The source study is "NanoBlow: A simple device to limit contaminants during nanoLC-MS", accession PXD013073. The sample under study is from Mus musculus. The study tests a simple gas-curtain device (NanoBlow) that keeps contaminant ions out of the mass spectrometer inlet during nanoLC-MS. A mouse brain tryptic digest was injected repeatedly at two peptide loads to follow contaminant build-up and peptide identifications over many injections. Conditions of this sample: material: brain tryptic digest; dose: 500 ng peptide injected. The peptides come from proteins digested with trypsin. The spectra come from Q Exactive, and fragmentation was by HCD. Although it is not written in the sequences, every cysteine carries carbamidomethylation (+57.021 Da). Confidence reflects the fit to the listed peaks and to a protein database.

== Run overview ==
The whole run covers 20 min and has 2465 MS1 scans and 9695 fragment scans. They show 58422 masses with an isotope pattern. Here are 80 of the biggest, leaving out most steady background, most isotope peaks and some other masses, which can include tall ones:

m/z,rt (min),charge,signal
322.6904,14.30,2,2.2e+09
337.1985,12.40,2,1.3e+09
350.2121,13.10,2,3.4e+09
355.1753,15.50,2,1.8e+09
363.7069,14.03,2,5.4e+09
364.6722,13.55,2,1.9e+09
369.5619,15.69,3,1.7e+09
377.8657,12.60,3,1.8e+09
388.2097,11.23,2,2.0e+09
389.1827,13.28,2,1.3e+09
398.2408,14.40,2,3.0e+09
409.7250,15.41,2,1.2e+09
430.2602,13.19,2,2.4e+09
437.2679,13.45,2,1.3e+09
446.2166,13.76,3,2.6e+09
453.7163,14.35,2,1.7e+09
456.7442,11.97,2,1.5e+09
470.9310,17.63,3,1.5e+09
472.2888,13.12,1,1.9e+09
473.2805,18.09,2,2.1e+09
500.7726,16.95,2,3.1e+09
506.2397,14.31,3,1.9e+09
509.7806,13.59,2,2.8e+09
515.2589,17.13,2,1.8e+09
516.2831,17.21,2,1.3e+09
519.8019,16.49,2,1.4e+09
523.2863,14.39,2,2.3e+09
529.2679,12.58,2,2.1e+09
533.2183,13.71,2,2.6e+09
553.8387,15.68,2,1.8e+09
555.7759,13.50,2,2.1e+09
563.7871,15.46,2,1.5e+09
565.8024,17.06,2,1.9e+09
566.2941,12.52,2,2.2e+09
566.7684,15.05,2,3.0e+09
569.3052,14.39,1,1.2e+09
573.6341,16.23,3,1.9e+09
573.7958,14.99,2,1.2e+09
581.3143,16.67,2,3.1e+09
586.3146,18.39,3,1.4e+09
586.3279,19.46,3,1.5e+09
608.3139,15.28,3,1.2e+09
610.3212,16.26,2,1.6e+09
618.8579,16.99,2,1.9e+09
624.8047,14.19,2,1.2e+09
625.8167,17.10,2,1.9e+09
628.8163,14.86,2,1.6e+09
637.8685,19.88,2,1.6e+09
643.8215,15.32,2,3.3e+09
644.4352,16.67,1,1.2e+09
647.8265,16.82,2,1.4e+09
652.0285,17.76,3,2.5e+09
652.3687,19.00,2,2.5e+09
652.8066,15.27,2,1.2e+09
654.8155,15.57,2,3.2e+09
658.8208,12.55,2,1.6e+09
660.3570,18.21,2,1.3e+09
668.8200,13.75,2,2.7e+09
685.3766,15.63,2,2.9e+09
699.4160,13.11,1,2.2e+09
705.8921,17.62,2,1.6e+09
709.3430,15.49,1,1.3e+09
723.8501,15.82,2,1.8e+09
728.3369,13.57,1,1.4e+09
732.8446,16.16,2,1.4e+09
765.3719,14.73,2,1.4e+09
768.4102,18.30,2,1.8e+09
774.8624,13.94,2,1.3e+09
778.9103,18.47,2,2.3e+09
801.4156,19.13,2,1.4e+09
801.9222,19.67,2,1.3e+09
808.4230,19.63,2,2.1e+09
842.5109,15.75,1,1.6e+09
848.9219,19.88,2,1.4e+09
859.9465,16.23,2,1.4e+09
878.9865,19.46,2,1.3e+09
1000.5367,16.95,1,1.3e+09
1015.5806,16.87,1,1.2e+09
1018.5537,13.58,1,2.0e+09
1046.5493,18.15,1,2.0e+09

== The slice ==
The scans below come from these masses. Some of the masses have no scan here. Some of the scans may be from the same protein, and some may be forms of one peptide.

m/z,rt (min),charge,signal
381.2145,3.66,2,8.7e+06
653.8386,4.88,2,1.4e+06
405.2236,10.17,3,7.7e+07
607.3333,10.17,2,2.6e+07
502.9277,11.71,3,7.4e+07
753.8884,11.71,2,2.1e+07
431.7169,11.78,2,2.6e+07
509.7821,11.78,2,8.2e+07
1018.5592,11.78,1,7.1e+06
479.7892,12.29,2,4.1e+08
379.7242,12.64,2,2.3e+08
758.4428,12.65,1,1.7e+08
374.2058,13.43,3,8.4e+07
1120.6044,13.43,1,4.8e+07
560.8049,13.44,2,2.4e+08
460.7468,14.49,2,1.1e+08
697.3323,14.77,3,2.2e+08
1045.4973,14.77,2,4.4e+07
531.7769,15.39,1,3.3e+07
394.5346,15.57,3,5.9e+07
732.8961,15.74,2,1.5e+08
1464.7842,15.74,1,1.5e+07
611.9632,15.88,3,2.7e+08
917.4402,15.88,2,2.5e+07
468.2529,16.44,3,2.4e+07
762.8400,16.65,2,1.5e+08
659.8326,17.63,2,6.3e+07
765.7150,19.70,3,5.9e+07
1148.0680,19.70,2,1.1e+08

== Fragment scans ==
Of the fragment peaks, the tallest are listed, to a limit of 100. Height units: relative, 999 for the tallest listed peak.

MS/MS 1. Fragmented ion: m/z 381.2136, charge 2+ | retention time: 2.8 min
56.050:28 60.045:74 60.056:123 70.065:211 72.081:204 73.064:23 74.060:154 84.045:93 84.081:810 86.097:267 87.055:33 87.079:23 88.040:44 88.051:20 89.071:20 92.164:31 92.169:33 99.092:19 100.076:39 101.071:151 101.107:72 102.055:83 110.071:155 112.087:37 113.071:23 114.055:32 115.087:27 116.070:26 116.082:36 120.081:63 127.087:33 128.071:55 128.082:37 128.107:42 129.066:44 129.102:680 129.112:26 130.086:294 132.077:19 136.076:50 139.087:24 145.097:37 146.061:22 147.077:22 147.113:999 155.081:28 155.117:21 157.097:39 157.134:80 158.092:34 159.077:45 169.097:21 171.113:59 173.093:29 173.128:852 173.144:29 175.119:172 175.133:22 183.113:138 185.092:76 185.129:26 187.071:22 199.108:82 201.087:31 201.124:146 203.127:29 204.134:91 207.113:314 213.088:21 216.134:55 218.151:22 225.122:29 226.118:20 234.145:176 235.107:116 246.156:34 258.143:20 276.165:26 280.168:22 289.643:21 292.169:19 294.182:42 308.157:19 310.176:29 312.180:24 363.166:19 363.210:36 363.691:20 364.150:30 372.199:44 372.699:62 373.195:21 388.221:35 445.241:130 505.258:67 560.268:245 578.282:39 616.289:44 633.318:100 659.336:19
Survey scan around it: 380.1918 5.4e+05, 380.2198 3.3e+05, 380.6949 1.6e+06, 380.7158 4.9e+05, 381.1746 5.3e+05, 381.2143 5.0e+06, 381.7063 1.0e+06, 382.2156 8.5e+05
Fragment assignments: nothing assigned
Peptide: none found

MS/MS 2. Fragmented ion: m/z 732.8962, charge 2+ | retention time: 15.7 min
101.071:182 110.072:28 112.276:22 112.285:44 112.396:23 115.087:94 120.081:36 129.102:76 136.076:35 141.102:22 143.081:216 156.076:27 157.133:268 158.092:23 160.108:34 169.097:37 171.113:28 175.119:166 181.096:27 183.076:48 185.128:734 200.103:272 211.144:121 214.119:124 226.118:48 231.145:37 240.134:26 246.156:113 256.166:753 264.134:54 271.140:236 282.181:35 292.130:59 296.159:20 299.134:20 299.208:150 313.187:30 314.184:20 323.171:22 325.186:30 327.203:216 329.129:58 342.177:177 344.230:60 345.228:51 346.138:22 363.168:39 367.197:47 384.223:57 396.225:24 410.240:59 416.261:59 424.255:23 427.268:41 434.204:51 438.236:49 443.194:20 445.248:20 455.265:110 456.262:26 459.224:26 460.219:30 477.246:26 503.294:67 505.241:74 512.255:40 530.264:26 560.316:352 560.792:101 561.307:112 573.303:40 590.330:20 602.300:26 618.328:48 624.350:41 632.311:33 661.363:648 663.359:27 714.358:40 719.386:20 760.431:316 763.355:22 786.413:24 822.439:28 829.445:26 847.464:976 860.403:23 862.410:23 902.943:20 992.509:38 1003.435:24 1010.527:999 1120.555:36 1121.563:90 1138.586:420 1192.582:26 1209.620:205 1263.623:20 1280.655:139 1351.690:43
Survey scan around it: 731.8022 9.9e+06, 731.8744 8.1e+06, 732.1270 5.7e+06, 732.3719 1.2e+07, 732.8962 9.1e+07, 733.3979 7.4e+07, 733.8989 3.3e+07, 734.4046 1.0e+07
Fragment assignments:
175.119: y1 +R
246.156: y2 +A
345.228: y3 +V
416.261: y4 +A
503.294: y5 +S
560.316: y6 +G
661.363: y7 +T
760.431: y8 +V
847.464: y9 +S
1010.527: y10 +Y
1138.586: y11 +Q
1209.620: y12 +A
1280.655: y13 +A
1351.690: y14 +A
185.128: b2 +IA
256.166: b3 +A
327.203: b4 +A
455.265: b5 +Q
618.328: b6 +Y
1120.555: b12
158.092: y1-NH3
829.445: y9-H2O
992.509: y10-H2O
1121.563: y11-NH3
560.792: y11-H2O++
1263.623: y13-NH3
438.236: b5-NH3
786.413: b8-H2O
157.133: a2
299.208: a4
427.268: a5
590.330: a6
115.087: int AA-CO
143.081: int AA
171.113: int AV
200.103: int AQ
214.119: int AAA
264.134: int QY-CO
271.140: int AAQ
292.130: int QY
342.177: int AAAQ
363.168: int AQY
434.204: int AAQY
101.071: imm(Q)
136.076: imm(Y)
Peptide: IAAAQYSVTGSAVAR
ID confidence: very high
From: Clathrin coat assembly protein AP180 (Snap91, Q61548)

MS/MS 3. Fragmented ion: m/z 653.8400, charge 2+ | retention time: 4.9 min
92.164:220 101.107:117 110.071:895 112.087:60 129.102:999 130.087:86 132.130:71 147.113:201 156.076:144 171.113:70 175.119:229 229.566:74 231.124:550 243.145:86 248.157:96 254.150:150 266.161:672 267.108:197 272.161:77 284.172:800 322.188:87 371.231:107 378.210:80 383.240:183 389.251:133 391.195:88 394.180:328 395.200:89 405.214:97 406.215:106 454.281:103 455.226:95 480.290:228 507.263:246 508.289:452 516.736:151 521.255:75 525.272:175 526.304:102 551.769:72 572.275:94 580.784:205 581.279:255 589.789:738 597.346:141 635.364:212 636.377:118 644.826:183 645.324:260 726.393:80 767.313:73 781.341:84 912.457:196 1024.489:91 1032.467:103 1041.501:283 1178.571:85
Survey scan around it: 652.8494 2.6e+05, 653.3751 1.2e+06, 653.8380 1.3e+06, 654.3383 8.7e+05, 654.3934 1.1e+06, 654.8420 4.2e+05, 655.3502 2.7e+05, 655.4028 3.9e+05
Fragment assignments:
147.113: y1 +K
389.251: y3 +NK
526.304: y4 +H
597.346: y5 +A
726.393: y6 +E
912.457: y7 +W
1041.501: y8 +E
521.255: y8++
1178.571: y9 +H
589.789: y9++
266.161: b2 +KH
395.200: b3 +E
581.279: b4 +W
1032.467: b8
516.736: b8++
580.784: b9++ +K
129.102: y1-H2O
130.087: y1-NH3
1024.489: y8-NH3
572.275: b9-NH3++
101.107: a1
644.826: prec-H2O++
645.324: prec-NH3++
243.145: int NK
267.108: int HE
110.071: imm(H)
Peptide: KHEWEAHNKK
ID confidence: very high
From: Spectrin beta chain, non-erythrocytic 1 (Sptbn1, Q62261)

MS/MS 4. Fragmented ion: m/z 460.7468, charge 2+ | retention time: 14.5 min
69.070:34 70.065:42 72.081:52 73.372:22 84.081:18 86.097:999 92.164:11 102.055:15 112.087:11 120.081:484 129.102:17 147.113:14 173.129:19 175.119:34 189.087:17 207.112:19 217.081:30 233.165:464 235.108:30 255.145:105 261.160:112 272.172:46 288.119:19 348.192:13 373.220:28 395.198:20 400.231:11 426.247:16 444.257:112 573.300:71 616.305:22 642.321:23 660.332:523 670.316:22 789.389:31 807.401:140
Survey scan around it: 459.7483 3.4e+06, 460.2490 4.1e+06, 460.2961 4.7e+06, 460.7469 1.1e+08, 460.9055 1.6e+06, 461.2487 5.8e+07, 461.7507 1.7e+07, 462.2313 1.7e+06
Fragment assignments:
175.119: y1 +R
272.172: y2 +P
373.220: y3 +T
444.257: y4 +A
573.300: y5 +E
660.332: y6 +S
807.401: y7 +F
261.160: b2 +IF
348.192: b3 +S
255.145: y2-NH3
426.247: y4-H2O
642.321: y6-H2O
789.389: y7-H2O
395.198: y7-H2O++
233.165: a2
189.087: int SE-CO
207.112: int FS-CO
217.081: int SE
235.108: int FS
288.119: int SEA
70.065: imm(P)
86.097: imm(L/I)
102.055: imm(E)
112.087: imm(R-NH3)
120.081: imm(F)
Peptide: IFSEATPR
ID confidence: very high
From: NAD-dependent protein deacetylase sirtuin-2 (Sirt2, Q8VDQ8)

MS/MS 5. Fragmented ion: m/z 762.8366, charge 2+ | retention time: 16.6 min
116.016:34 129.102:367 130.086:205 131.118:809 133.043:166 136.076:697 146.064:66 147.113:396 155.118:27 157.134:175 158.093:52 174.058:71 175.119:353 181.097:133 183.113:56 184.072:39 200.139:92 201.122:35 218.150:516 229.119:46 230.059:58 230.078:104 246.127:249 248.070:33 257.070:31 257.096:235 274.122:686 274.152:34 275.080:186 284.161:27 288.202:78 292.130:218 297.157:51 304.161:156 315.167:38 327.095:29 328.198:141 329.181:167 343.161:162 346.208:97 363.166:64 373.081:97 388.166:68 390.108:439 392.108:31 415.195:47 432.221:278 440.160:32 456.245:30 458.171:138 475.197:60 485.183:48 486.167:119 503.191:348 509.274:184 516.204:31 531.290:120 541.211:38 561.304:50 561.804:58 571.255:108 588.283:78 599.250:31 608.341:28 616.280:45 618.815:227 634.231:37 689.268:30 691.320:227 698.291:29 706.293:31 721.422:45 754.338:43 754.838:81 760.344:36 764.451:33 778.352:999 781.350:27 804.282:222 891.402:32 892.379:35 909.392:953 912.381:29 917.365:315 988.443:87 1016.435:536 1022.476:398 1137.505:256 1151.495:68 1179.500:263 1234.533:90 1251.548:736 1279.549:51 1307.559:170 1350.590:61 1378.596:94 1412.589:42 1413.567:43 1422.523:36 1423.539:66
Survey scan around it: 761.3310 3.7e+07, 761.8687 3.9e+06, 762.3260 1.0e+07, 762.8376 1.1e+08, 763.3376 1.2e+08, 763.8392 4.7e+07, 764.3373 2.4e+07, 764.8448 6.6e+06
Fragment assignments:
175.119: y1 +R
304.161: y2 +E
432.221: y3 +Q
531.290: y4 +V
691.320: y5 +C
778.352: y6 +S
909.392: y7 +M
1022.476: y8 +L
1137.505: y9 +D
1251.548: y10 +N
706.293: y11++ +C
274.122: b2 +LC
388.166: b3 +N
503.191: b4 +D
616.280: b5 +L
158.093: y1-NH3
415.195: y3-NH3
760.344: y6-H2O
485.183: b4-H2O
486.167: b4-NH3
599.250: b5-NH3
246.127: a2
475.197: a4
588.283: a5
343.161: int NDL
390.108: int CND
133.043: imm(C(cam))
Peptide: LCNDLMSCVQER
ID confidence: very high
From: Protein kinase C and casein kinase substrate in neurons protein 1 (Pacsin1, Q61644)

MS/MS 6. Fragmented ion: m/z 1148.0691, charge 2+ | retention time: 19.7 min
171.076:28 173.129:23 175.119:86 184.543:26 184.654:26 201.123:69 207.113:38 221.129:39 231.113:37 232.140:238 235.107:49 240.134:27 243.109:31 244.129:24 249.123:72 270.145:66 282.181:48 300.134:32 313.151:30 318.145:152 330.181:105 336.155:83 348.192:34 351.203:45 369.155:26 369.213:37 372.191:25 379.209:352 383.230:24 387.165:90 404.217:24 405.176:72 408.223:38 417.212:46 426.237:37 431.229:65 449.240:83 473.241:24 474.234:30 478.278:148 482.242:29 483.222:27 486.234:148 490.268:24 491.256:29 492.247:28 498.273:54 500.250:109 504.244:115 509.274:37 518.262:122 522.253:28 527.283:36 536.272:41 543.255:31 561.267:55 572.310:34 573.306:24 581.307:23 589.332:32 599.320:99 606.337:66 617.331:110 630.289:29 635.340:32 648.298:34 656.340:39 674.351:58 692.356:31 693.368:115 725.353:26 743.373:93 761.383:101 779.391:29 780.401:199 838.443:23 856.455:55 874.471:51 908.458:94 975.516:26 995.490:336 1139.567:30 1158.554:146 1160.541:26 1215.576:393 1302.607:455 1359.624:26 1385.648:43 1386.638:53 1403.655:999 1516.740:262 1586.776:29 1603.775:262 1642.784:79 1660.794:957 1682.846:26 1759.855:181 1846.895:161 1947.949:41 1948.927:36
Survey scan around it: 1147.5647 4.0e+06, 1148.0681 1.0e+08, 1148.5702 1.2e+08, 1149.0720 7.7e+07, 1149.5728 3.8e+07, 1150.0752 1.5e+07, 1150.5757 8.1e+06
Fragment assignments:
175.119: y1 +R
232.140: y2 +G
379.209: y3 +F
478.278: y4 +V
606.337: y5 +Q
693.368: y6 +S
780.401: y7 +S
908.458: y8 +Q
995.490: y9 +S
1158.554: y10 +Y
1215.576: y11 +G
1302.607: y12 +S
1403.655: y13 +T
1516.740: y14 +I
1603.775: y15 +S
1660.794: y16 +G
1759.855: y17 +V
1846.895: y18 +S
1947.949: y19 +T
201.123: b2 +LS
348.192: b3 +F
449.240: b4 +T
536.272: b5 +S
635.340: b6 +V
692.356: b7 +G
779.391: b8 +S
1385.648: y13-H2O
1386.638: y13-NH3
1642.784: y16-H2O
330.181: b3-H2O
431.229: b4-H2O
518.262: b5-H2O
617.331: b6-H2O
674.351: b7-H2O
761.383: b8-H2O
874.471: b9-H2O
975.516: b10-H2O
173.129: a2
207.113: int SF-CO
221.129: int FT-CO
231.113: int FT-H2O
235.107: int SF
244.129: int SVG
249.123: int FT
318.145: int SFT-H2O
336.155: int SFT
Peptide: LSFTSVGSITSGYSQSSQVFGR
ID confidence: very high
From: Neurofilament light polypeptide (Nefl, P08551)

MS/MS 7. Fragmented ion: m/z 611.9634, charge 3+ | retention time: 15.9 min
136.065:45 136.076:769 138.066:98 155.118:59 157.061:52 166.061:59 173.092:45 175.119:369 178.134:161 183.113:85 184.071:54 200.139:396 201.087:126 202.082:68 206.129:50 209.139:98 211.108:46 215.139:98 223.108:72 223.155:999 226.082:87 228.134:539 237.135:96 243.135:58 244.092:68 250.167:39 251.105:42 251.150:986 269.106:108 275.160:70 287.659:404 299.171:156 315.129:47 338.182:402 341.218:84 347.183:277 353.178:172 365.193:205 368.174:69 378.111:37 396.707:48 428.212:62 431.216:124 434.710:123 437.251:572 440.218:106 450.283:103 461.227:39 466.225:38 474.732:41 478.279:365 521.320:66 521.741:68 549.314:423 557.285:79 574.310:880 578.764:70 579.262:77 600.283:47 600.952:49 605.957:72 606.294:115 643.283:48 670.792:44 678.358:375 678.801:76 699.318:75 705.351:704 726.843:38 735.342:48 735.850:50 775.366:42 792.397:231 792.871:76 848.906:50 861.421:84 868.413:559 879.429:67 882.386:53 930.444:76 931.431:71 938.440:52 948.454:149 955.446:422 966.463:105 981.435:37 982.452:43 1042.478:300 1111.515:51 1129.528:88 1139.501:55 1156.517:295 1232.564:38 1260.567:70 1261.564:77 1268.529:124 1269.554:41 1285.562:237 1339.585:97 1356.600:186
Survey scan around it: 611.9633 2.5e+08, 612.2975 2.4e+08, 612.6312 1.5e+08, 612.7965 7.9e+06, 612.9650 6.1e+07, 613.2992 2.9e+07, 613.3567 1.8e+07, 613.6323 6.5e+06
Fragment assignments:
175.119: y1 +R
338.182: y2 +Y
437.251: y3 +V
574.310: y4 +H
287.659: y4++
705.351: y5 +M
353.178: y5++
868.413: y6 +Y
434.710: y6++
955.446: y7 +S
1042.478: y8 +S
521.741: y8++
1156.517: y9 +N
578.764: y9++
1285.562: y10 +E
643.283: y10++
1356.600: y11 +A
678.801: y11++
735.342: y12++ +L
848.906: y14++ +LN
251.150: b2 +HL
365.193: b3 +N
478.279: b4 +L
549.314: b5 +A
275.160: b5++
678.358: b6 +E
792.397: b7 +N
396.707: b7++
879.429: b8 +S
440.218: b8++
966.463: b9 +S
1129.528: b10 +Y
1260.567: b11 +M
699.318: b12++ +H
557.285: y4-NH3
1139.501: y9-NH3
1268.529: y10-NH3
1339.585: y11-NH3
347.183: b3-H2O
775.366: b7-NH3
861.421: b8-H2O
431.216: b8-H2O++
948.454: b9-H2O
474.732: b9-H2O++
1111.515: b10-H2O
223.155: a2
450.283: a4
521.320: a5
605.957: prec-H2O+++
173.092: int AE-CO
184.071: int NS-H2O
200.139: int LN-CO
201.087: int AE
202.082: int NS
209.139: int HV-CO
226.082: int EN-H2O
228.134: int LN
237.135: int HV
244.092: int EN
269.106: int MH
299.171: int NLA
315.129: int AEN
341.218: int LNL
368.174: int MHV
428.212: int NLAE
136.076: imm(Y)
579.262: y9++ isotope
606.294: prec-H2O+++ isotope
735.850: y12++ isotope
1261.564: b11 isotope
Peptide: HLNLAENSSYMHVYR
ID confidence: very high
From: Protein kinase C and casein kinase substrate in neurons protein 1 (Pacsin1, Q61644)

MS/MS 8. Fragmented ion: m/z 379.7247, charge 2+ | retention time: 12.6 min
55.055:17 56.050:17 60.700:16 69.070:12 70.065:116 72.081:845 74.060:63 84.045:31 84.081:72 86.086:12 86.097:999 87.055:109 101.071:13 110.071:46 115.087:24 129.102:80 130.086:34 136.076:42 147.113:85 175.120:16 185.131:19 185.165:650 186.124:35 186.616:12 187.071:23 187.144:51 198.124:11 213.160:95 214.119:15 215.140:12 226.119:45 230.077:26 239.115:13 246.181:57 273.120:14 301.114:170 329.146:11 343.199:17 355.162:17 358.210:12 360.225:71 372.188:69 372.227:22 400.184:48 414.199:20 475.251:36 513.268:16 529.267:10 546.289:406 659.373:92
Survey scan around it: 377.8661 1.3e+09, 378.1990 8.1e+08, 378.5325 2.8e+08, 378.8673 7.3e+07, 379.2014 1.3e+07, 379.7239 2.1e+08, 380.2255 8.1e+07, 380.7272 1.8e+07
Fragment assignments:
147.113: y1 +K
246.181: y2 +V
360.225: y3 +N
475.251: y4 +D
546.289: y5 +A
659.373: y6 +I
213.160: b2 +VI
513.268: b5 +ADN
129.102: y1-H2O
130.086: y1-NH3
343.199: y3-NH3
529.267: y5-NH3
185.165: a2
186.124: int NV-CO
187.071: int AD
214.119: int NV
230.077: int DN
301.114: int ADN
329.146: int DNV
400.184: int ADNV
414.199: int IADN
72.081: imm(V)
84.081: imm(K-NH3)
86.097: imm(L/I)
87.055: imm(N)
Peptide: VIADNVK
ID confidence: very high
From: Triosephosphate isomerase (Tpi1, P17751)

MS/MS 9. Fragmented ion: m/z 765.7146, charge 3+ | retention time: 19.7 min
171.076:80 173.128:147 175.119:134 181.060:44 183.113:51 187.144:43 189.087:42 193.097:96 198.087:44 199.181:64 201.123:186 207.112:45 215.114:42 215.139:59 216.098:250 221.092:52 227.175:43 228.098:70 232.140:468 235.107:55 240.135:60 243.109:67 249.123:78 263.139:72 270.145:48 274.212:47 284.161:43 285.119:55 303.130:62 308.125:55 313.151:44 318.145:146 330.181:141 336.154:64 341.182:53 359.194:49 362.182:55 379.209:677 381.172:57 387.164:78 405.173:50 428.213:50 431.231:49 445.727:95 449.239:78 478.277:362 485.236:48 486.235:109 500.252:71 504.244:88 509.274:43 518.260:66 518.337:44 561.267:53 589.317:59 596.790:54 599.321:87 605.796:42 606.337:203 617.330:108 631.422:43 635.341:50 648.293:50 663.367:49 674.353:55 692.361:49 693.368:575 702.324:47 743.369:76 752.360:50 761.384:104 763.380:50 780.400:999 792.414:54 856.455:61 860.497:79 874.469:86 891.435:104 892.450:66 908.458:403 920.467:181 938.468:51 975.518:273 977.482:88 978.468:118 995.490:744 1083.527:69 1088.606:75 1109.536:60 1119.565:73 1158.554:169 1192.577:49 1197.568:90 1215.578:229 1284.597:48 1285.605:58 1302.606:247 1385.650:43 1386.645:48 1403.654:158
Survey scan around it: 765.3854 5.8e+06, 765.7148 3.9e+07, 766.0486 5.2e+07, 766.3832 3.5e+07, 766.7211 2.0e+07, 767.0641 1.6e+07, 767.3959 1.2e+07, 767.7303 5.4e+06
The same neutral mass as scan 6, in a different charge state and at about the same time. The peaks in common include scan 6's y6, y7, y8, y9, y10, y11, y12 and y13.
Fragment assignments:
175.119: y1 +R
232.140: y2 +G
379.209: y3 +F
478.277: y4 +V
606.337: y5 +Q
693.368: y6 +S
780.400: y7 +S
908.458: y8 +Q
995.490: y9 +S
1158.554: y10 +Y
1215.578: y11 +G
1302.606: y12 +S
1403.654: y13 +T
702.324: y13++
201.123: b2 +LS
449.239: b4 +FT
635.341: b6 +SV
692.361: b7 +G
215.114: y2-NH3
362.182: y3-NH3
763.380: y7-NH3
891.435: y8-NH3
445.727: y8-H2O++
977.482: y9-H2O
978.468: y9-NH3
1197.568: y11-H2O
1284.597: y12-H2O
1385.650: y13-H2O
183.113: b2-H2O
330.181: b3-H2O
431.231: b4-H2O
518.260: b5-H2O
617.330: b6-H2O
674.353: b7-H2O
761.384: b8-H2O
874.469: b9-H2O
975.518: b10-H2O
1119.565: b12-H2O
173.128: a2
171.076: int TS-H2O
187.144: int IT-CO
189.087: int TS
193.097: int GY-CO
198.087: int SQ-H2O
207.112: int SF-CO
215.139: int IT
216.098: int SQ
221.092: int GY
235.107: int SF
249.123: int FT
285.119: int SQS-H2O
303.130: int SQS
308.125: int SGY
318.145: int SFT-H2O
336.154: int SFT
359.194: int GSIT
1285.605: y12-H2O isotope
1386.645: y13-H2O isotope
Peptide: LSFTSVGSITSGYSQSSQVFGR
ID confidence: very high
From: Neurofilament light polypeptide (Nefl, P08551)

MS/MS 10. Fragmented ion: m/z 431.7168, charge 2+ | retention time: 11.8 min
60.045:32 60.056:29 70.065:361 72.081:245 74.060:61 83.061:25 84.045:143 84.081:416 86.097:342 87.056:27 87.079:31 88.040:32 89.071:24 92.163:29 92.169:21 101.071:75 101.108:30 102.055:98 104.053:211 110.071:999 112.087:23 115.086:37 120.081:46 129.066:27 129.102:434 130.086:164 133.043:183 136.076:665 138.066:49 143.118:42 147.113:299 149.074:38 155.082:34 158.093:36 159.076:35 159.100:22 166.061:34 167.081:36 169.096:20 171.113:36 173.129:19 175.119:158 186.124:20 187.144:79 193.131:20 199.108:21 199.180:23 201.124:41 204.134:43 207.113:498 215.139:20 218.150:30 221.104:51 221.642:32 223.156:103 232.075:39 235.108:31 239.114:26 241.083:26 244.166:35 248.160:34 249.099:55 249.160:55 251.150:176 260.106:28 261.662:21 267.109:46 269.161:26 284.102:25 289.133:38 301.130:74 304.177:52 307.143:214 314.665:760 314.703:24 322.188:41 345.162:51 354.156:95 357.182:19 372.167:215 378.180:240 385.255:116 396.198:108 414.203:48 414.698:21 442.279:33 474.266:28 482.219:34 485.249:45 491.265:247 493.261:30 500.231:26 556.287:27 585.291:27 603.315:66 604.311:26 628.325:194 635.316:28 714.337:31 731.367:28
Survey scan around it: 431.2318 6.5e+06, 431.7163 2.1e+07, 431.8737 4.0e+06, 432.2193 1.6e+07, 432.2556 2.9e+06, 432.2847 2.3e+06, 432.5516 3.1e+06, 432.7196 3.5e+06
Fragment assignments:
147.113: y1 +K
307.143: y2 +C
378.180: y3 +A
491.265: y4 +L
628.325: y5 +H
314.665: y5++
396.198: y6++ +Y
235.108: b2 +AY
372.167: b3 +H
485.249: b4 +L
556.287: b5 +A
129.102: y1-H2O
130.086: y1-NH3
289.133: y2-H2O
354.156: b3-H2O
207.113: a2
223.156: int HL-CO
232.075: int AC
251.150: int HL
301.130: int YH
322.188: int HLA
482.219: int HLAC
84.081: imm(K-NH3)
86.097: imm(L/I)
101.108: imm(K)
110.071: imm(H)
133.043: imm(C(cam))
136.076: imm(Y)
Peptide: AYHLACK
ID confidence: very high
From: Protein kinase C and casein kinase substrate in neurons protein 1 (Pacsin1, Q61644)

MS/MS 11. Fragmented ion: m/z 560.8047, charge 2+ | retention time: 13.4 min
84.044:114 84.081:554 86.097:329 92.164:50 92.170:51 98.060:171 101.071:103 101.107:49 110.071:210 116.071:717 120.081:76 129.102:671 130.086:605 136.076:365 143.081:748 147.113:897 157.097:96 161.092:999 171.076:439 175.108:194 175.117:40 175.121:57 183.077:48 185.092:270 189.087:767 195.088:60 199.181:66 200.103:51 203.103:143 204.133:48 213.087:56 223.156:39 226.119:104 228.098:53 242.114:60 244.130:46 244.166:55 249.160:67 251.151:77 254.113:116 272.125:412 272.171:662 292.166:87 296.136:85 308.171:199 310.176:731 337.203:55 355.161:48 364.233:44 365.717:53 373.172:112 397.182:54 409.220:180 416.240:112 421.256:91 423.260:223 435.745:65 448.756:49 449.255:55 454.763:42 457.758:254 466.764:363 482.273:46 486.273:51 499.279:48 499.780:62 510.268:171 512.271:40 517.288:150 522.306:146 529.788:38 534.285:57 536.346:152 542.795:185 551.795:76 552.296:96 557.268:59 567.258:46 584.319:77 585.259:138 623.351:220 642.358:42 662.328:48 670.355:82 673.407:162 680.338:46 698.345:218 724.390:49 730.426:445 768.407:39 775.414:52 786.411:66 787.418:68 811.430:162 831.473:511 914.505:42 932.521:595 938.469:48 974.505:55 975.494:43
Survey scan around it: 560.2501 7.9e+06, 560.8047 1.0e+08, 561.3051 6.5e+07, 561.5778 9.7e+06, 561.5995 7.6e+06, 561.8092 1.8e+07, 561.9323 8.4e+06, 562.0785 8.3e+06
Fragment assignments:
147.113: y1 +K
310.176: y2 +Y
423.260: y3 +I
536.346: y4 +L
673.407: y5 +H
337.203: y5++
730.426: y6 +G
365.717: y6++
831.473: y7 +T
416.240: y7++
932.521: y8 +T
466.764: y8++
517.288: y9++ +T
189.087: b2 +ST
585.259: b6
698.345: b7 +L
811.430: b8 +I
129.102: y1-H2O
130.086: y1-NH3
292.166: y2-H2O
914.505: y8-H2O
457.758: y8-H2O++
171.076: b2-H2O
272.125: b3-H2O
373.172: b4-H2O
567.258: b6-H2O
680.338: b7-H2O
161.092: a2
557.268: a6
670.355: a7
551.795: prec-H2O++
552.296: prec-NH3++
175.108: int TT-CO
185.092: int TT-H2O
195.088: int GH
203.103: int TT
223.156: int HL-CO
251.151: int HL
296.136: int TGH
308.171: int GHL
364.233: int HLI
397.182: int TTGH
409.220: int TGHL
421.256: int GHLI
84.081: imm(K-NH3)
86.097: imm(L/I)
101.107: imm(K)
110.071: imm(H)
136.076: imm(Y)
Peptide: STTTGHLIYK
ID confidence: very high
From: Elongation factor 1-alpha 1 (Eef1a1, P10126) (or a close relative)

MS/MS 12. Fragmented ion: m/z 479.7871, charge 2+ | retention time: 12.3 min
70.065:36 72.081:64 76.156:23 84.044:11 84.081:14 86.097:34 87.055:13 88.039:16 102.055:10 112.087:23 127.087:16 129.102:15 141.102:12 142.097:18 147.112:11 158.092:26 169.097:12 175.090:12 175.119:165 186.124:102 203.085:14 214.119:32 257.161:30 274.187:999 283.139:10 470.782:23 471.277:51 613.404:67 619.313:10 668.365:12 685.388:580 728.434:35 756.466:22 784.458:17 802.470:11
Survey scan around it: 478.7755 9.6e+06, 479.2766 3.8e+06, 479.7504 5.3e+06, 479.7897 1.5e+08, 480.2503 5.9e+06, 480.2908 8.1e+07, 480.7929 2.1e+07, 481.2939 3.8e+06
Fragment assignments: nothing assigned
Peptide: unassigned

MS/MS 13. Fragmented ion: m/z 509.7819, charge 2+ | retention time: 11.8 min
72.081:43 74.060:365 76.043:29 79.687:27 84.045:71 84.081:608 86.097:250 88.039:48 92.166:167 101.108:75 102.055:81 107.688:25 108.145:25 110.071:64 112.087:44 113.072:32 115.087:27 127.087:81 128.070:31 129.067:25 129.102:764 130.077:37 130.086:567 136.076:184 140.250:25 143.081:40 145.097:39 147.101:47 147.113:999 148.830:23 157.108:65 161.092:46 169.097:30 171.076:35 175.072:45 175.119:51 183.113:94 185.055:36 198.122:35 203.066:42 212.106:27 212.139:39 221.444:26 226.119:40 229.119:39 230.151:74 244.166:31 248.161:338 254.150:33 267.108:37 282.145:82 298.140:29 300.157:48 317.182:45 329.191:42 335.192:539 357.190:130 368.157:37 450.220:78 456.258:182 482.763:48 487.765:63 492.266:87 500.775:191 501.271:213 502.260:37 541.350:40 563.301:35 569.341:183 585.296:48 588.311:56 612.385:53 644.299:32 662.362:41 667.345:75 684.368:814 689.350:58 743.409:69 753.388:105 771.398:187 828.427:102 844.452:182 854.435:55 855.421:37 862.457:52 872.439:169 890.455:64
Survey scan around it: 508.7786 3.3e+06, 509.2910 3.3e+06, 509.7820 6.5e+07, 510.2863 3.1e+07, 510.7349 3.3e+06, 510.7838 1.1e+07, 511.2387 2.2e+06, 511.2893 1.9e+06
Fragment assignments:
147.113: y1 +K
248.161: y2 +T
335.192: y3 +S
450.220: y4 +D
563.301: y5 +L
662.362: y6 +V
862.457: y8 +AE
357.190: b3 +RAE
456.258: b4 +V
569.341: b5 +L
684.368: b6 +D
771.398: b7 +S
872.439: b8 +T
129.102: y1-H2O
130.086: y1-NH3
230.151: y2-H2O
317.182: y3-H2O
844.452: y8-H2O
667.345: b6-NH3
753.388: b7-H2O
854.435: b8-H2O
855.421: b8-NH3
329.191: a3
541.350: a5
743.409: a7
500.775: prec-H2O++
501.271: prec-NH3++
175.072: int DS-CO
185.055: int DS-H2O
203.066: int DS
229.119: int EV
282.145: int AEV-H2O
300.157: int AEV
72.081: imm(V)
74.060: imm(T)
84.045: imm(E-H2O)
84.081: imm(K-NH3)
86.097: imm(L/I)
88.039: imm(D)
101.108: imm(K)
102.055: imm(E)
112.087: imm(R-NH3)
Peptide: RAEVLDSTK
ID confidence: very high
From: Cytochrome b-c1 complex subunit Rieske, mitochondrial (Uqcrfs1, Q9CR68)

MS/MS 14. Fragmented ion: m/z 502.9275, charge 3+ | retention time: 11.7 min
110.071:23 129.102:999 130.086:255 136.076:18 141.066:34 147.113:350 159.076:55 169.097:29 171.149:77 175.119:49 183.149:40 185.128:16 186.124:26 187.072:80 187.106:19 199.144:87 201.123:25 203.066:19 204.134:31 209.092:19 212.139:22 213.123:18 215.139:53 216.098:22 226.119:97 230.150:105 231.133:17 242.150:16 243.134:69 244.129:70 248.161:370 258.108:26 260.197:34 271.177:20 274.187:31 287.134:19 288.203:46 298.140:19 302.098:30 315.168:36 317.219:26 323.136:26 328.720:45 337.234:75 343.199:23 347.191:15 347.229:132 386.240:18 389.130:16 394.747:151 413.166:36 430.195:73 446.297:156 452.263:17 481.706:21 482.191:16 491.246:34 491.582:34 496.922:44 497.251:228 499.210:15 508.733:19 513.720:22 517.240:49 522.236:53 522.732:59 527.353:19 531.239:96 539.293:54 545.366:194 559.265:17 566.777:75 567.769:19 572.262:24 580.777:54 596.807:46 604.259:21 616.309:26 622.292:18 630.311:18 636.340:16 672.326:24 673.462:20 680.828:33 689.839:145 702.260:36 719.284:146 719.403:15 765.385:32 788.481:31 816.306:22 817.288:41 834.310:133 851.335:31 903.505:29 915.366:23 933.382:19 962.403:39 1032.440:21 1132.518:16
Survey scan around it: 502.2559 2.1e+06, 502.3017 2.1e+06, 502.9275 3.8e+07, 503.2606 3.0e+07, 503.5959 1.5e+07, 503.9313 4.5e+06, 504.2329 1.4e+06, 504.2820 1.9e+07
Fragment assignments:
147.113: y1 +K
248.161: y2 +T
347.229: y3 +V
446.297: y4 +V
545.366: y5 +V
673.462: y6 +K
337.234: y6++
788.481: y7 +D
394.747: y7++
903.505: y8 +D
452.263: y8++
539.293: y10++ +SS
596.807: y11++ +D
689.839: y13++ +GE
186.124: b2 +KG
315.168: b3 +E
430.195: b4 +D
604.259: b6 +SS
719.284: b7 +D
834.310: b8 +D
962.403: b9 +K
481.706: b9++
531.239: b10++ +V
580.777: b11++ +V
630.311: b12++ +V
680.828: b13++ +T
129.102: y1-H2O
130.086: y1-NH3
230.150: y2-H2O
231.133: y2-NH3
215.139: y4-NH3++
527.353: y5-H2O
328.720: y6-NH3++
169.097: b2-NH3
298.140: b3-NH3
413.166: b4-NH3
499.210: b5-H2O
702.260: b7-NH3
816.306: b8-H2O
817.288: b8-NH3
522.236: b10-H2O++
522.732: b10-NH3++
572.262: b11-NH3++
672.326: b13-NH3++
496.922: prec-H2O+++
497.251: prec-NH3+++
159.076: int GE-CO
171.149: int VV-CO
187.072: int GE
199.144: int VV
201.123: int VT
203.066: int DS
244.129: int DK
302.098: int GED
343.199: int DKV
389.130: int GEDS
Peptide: KGEDSSDDKVVVTK
ID confidence: very high
From: Neurofilament medium polypeptide (Nefm, P08553)

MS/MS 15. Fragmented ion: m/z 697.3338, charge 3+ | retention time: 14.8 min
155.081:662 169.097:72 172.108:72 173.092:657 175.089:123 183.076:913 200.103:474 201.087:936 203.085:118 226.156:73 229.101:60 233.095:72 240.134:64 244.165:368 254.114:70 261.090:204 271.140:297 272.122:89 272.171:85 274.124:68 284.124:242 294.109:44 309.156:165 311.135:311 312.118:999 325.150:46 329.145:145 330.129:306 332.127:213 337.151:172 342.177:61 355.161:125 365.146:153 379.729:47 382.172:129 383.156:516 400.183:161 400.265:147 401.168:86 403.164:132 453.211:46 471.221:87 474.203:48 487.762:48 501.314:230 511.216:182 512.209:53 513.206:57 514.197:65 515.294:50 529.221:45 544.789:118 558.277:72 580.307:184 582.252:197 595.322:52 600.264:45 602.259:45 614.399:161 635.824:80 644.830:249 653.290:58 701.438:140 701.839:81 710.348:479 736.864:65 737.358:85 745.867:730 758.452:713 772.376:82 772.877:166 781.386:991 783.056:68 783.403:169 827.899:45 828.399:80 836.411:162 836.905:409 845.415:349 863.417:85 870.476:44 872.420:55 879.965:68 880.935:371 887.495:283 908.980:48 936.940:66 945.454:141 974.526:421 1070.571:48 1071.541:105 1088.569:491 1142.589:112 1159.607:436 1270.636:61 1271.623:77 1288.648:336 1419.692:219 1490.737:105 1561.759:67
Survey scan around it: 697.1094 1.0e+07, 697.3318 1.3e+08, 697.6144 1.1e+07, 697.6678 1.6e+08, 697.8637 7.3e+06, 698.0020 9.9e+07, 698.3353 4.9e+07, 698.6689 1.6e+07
Fragment assignments:
244.165: y2 +PK
400.265: y3 +R
501.314: y4 +T
614.399: y5 +L
758.452: y7 +GS
379.729: y7++
887.495: y8 +E
974.526: y9 +S
487.762: y9++
1088.569: y10 +N
544.789: y10++
1159.607: y11 +A
580.307: y11++
1288.648: y12 +E
644.830: y12++
1419.692: y13 +M
710.348: y13++
1490.737: y14 +A
745.867: y14++
1561.759: y15 +A
781.386: y15++
845.415: y16++ +Q
880.935: y17++ +A
945.454: y18++ +E
201.087: b2 +EA
330.129: b3 +E
401.168: b4 +A
529.221: b5 +Q
600.264: b6 +A
226.156: y2-H2O
870.476: y8-NH3
1071.541: y10-NH3
1142.589: y11-NH3
1270.636: y12-H2O
1271.623: y12-NH3
635.824: y12-H2O++
701.839: y13-NH3++
736.864: y14-H2O++
737.358: y14-NH3++
772.376: y15-H2O++
772.877: y15-NH3++
836.411: y16-H2O++
836.905: y16-NH3++
872.420: y17-NH3++
936.940: y18-NH3++
183.076: b2-H2O
312.118: b3-H2O
383.156: b4-H2O
511.216: b5-H2O
582.252: b6-H2O
653.290: b7-H2O
173.092: a2
172.108: int AQ-CO
175.089: int AM-CO
200.103: int AQ
203.085: int AM
233.095: int ME-CO
254.114: int AEA-H2O
261.090: int ME
271.140: int AQA
272.122: int AEA
274.124: int AAM
311.135: int EAQ-H2O
329.145: int EAQ
332.127: int AME
342.177: int AQAA
400.183: int AEAQ
403.164: int AAME
Peptide: EAEAQAAMEANSEGSLTRPK
ID confidence: very high
From: Complexin-1 (Cplx1, P63040)

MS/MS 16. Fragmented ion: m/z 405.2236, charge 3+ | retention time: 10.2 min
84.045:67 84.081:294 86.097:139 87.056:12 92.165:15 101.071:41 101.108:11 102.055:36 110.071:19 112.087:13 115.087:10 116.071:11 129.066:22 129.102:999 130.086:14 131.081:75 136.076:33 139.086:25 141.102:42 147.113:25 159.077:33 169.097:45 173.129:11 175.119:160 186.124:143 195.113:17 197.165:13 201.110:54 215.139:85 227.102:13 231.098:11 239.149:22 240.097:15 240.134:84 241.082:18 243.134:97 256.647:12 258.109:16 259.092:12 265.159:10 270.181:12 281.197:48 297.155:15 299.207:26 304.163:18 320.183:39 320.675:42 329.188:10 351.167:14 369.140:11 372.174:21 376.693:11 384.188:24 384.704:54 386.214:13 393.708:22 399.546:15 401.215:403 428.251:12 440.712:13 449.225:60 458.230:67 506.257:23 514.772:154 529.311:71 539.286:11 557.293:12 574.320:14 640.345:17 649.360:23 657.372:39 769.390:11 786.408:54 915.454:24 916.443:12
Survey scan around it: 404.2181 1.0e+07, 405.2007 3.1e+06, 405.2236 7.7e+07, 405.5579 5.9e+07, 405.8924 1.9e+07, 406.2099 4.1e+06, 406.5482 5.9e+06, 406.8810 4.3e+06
Fragment assignments:
175.119: y1 +R
304.163: y2 +E
401.215: y3 +P
201.110: y3++
529.311: y4 +K
265.159: y4++
657.372: y5 +Q
329.188: y5++
786.408: y6 +E
393.708: y6++
915.454: y7 +E
458.230: y7++
514.772: y8++ +L
386.214: y9+++ +K
186.124: b2 +GK
299.207: b3 +L
428.251: b4 +E
557.293: b5 +E
384.188: y3-NH3
256.647: y4-NH3++
640.345: y5-NH3
320.183: y5-H2O++
320.675: y5-NH3++
769.390: y6-NH3
384.704: y6-H2O++
449.225: y7-H2O++
506.257: y8-NH3++
169.097: b2-NH3
281.197: b3-H2O
141.102: b3-H2O++
539.286: b5-H2O
399.546: prec-NH3+++
215.139: int LE-CO
227.102: int PE
231.098: int EE-CO
240.097: int EQ-H2O
241.082: int EE-H2O
243.134: int LE
258.109: int EQ
259.092: int EE
372.174: int LEE
84.045: imm(E-H2O)
84.081: imm(K-NH3)
86.097: imm(L/I)
101.071: imm(Q)
101.108: imm(K)
102.055: imm(E)
112.087: imm(R-NH3)
Peptide: GKLEEQKPER
ID confidence: very high
From: Translationally-controlled tumor protein (Tpt1, P63028)

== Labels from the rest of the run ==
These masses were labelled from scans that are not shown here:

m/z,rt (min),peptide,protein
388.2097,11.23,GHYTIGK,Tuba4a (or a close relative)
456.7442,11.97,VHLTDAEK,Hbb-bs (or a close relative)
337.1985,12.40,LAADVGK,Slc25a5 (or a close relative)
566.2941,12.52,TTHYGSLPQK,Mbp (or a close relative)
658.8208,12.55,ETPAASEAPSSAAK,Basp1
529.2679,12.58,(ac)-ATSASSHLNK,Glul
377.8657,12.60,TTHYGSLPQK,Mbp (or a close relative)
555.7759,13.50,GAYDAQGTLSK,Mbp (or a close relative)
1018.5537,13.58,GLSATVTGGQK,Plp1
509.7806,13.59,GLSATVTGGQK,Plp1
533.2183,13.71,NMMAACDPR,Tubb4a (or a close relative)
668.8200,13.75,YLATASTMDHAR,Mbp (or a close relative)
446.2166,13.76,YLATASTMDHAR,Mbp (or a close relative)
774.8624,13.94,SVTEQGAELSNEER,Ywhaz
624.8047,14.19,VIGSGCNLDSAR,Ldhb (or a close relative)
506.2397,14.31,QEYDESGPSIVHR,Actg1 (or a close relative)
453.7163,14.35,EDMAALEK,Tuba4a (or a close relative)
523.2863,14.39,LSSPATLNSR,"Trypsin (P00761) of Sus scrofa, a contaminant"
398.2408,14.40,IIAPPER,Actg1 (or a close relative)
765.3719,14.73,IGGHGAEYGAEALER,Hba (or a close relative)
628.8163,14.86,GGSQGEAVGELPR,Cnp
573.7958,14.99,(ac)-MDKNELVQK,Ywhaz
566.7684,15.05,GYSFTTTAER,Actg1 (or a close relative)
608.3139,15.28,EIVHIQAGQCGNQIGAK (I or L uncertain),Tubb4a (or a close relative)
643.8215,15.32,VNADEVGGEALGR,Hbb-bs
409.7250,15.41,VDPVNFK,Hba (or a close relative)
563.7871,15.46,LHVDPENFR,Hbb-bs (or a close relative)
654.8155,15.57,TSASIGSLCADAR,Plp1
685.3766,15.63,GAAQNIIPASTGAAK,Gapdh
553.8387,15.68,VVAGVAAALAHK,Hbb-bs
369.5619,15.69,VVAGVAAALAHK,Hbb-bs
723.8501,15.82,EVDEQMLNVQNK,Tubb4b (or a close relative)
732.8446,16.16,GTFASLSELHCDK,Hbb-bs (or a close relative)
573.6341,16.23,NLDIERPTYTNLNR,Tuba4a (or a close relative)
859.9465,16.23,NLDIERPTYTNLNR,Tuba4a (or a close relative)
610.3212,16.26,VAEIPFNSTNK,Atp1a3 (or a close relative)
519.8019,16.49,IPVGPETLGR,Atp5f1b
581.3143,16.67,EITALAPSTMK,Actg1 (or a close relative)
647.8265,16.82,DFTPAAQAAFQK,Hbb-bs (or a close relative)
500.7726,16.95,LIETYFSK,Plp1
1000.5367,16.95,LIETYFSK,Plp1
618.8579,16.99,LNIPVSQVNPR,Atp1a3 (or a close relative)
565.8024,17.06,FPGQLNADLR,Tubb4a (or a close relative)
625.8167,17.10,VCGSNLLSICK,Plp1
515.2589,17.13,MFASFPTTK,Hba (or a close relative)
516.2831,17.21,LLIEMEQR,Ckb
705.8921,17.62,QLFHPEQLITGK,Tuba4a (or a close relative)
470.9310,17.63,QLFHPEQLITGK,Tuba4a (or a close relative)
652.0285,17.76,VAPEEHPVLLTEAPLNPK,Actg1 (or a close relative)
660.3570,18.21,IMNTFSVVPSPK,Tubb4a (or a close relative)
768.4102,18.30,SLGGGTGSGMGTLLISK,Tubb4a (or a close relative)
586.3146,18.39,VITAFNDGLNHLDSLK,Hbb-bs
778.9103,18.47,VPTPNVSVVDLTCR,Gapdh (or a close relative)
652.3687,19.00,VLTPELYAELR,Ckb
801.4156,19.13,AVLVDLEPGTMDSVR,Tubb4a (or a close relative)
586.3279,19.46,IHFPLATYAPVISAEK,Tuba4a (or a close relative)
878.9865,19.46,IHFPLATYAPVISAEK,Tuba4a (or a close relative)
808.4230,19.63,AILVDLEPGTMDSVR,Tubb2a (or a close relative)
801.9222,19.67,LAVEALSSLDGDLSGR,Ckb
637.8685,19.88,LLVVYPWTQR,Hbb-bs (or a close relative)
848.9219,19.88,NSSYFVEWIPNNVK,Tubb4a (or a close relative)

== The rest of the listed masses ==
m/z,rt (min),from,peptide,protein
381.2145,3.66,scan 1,unlabelled,-
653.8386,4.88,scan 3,KHEWEAHNKK,Sptbn1
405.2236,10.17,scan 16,GKLEEQKPER,Tpt1
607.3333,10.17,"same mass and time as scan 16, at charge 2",GKLEEQKPER,Tpt1
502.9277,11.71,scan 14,KGEDSSDDKVVVTK,Nefm
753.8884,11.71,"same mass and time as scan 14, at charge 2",KGEDSSDDKVVVTK,Nefm
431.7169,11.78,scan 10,AYHLACK,Pacsin1
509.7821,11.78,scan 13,RAEVLDSTK,Uqcrfs1
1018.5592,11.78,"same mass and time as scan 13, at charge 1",RAEVLDSTK,Uqcrfs1
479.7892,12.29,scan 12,unlabelled,-
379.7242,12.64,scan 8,VIADNVK,Tpi1
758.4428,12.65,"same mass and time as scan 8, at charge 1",VIADNVK,Tpi1
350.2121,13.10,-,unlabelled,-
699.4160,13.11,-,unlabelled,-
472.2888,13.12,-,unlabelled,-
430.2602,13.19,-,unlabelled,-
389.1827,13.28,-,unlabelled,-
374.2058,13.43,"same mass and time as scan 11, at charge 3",STTTGHLIYK,Eef1a1 (or a close relative)
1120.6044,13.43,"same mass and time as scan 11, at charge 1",STTTGHLIYK,Eef1a1 (or a close relative)
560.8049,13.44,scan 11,STTTGHLIYK,Eef1a1 (or a close relative)
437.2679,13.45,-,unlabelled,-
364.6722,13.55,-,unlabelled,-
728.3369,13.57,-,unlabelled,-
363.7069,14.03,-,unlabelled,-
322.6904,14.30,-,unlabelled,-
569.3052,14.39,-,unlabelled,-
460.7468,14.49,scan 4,IFSEATPR,Sirt2
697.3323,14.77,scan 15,EAEAQAAMEANSEGSLTRPK,Cplx1
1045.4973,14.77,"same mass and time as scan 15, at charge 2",EAEAQAAMEANSEGSLTRPK,Cplx1
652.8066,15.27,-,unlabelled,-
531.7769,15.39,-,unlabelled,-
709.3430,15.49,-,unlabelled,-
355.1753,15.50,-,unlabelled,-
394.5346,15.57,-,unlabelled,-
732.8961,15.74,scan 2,IAAAQYSVTGSAVAR,Snap91
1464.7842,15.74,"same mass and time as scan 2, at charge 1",IAAAQYSVTGSAVAR,Snap91
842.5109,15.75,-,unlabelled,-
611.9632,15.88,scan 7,HLNLAENSSYMHVYR,Pacsin1
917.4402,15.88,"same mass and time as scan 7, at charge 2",HLNLAENSSYMHVYR,Pacsin1
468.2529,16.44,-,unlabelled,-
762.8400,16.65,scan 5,LCNDLMSCVQER,Pacsin1
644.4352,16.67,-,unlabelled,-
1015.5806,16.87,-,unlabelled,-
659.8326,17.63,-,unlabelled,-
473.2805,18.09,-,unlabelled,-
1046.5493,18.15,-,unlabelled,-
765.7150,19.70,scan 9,LSFTSVGSITSGYSQSSQVFGR,Nefl
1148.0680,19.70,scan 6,LSFTSVGSITSGYSQSSQVFGR,Nefl

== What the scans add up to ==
- Scans 5, 7 and 10: 3 peptides of Protein kinase C and casein kinase substrate in neurons protein 1 (Pacsin1, Q61644). These scans cover residues 35-46, 156-162 and 252-266 of its 441 residues.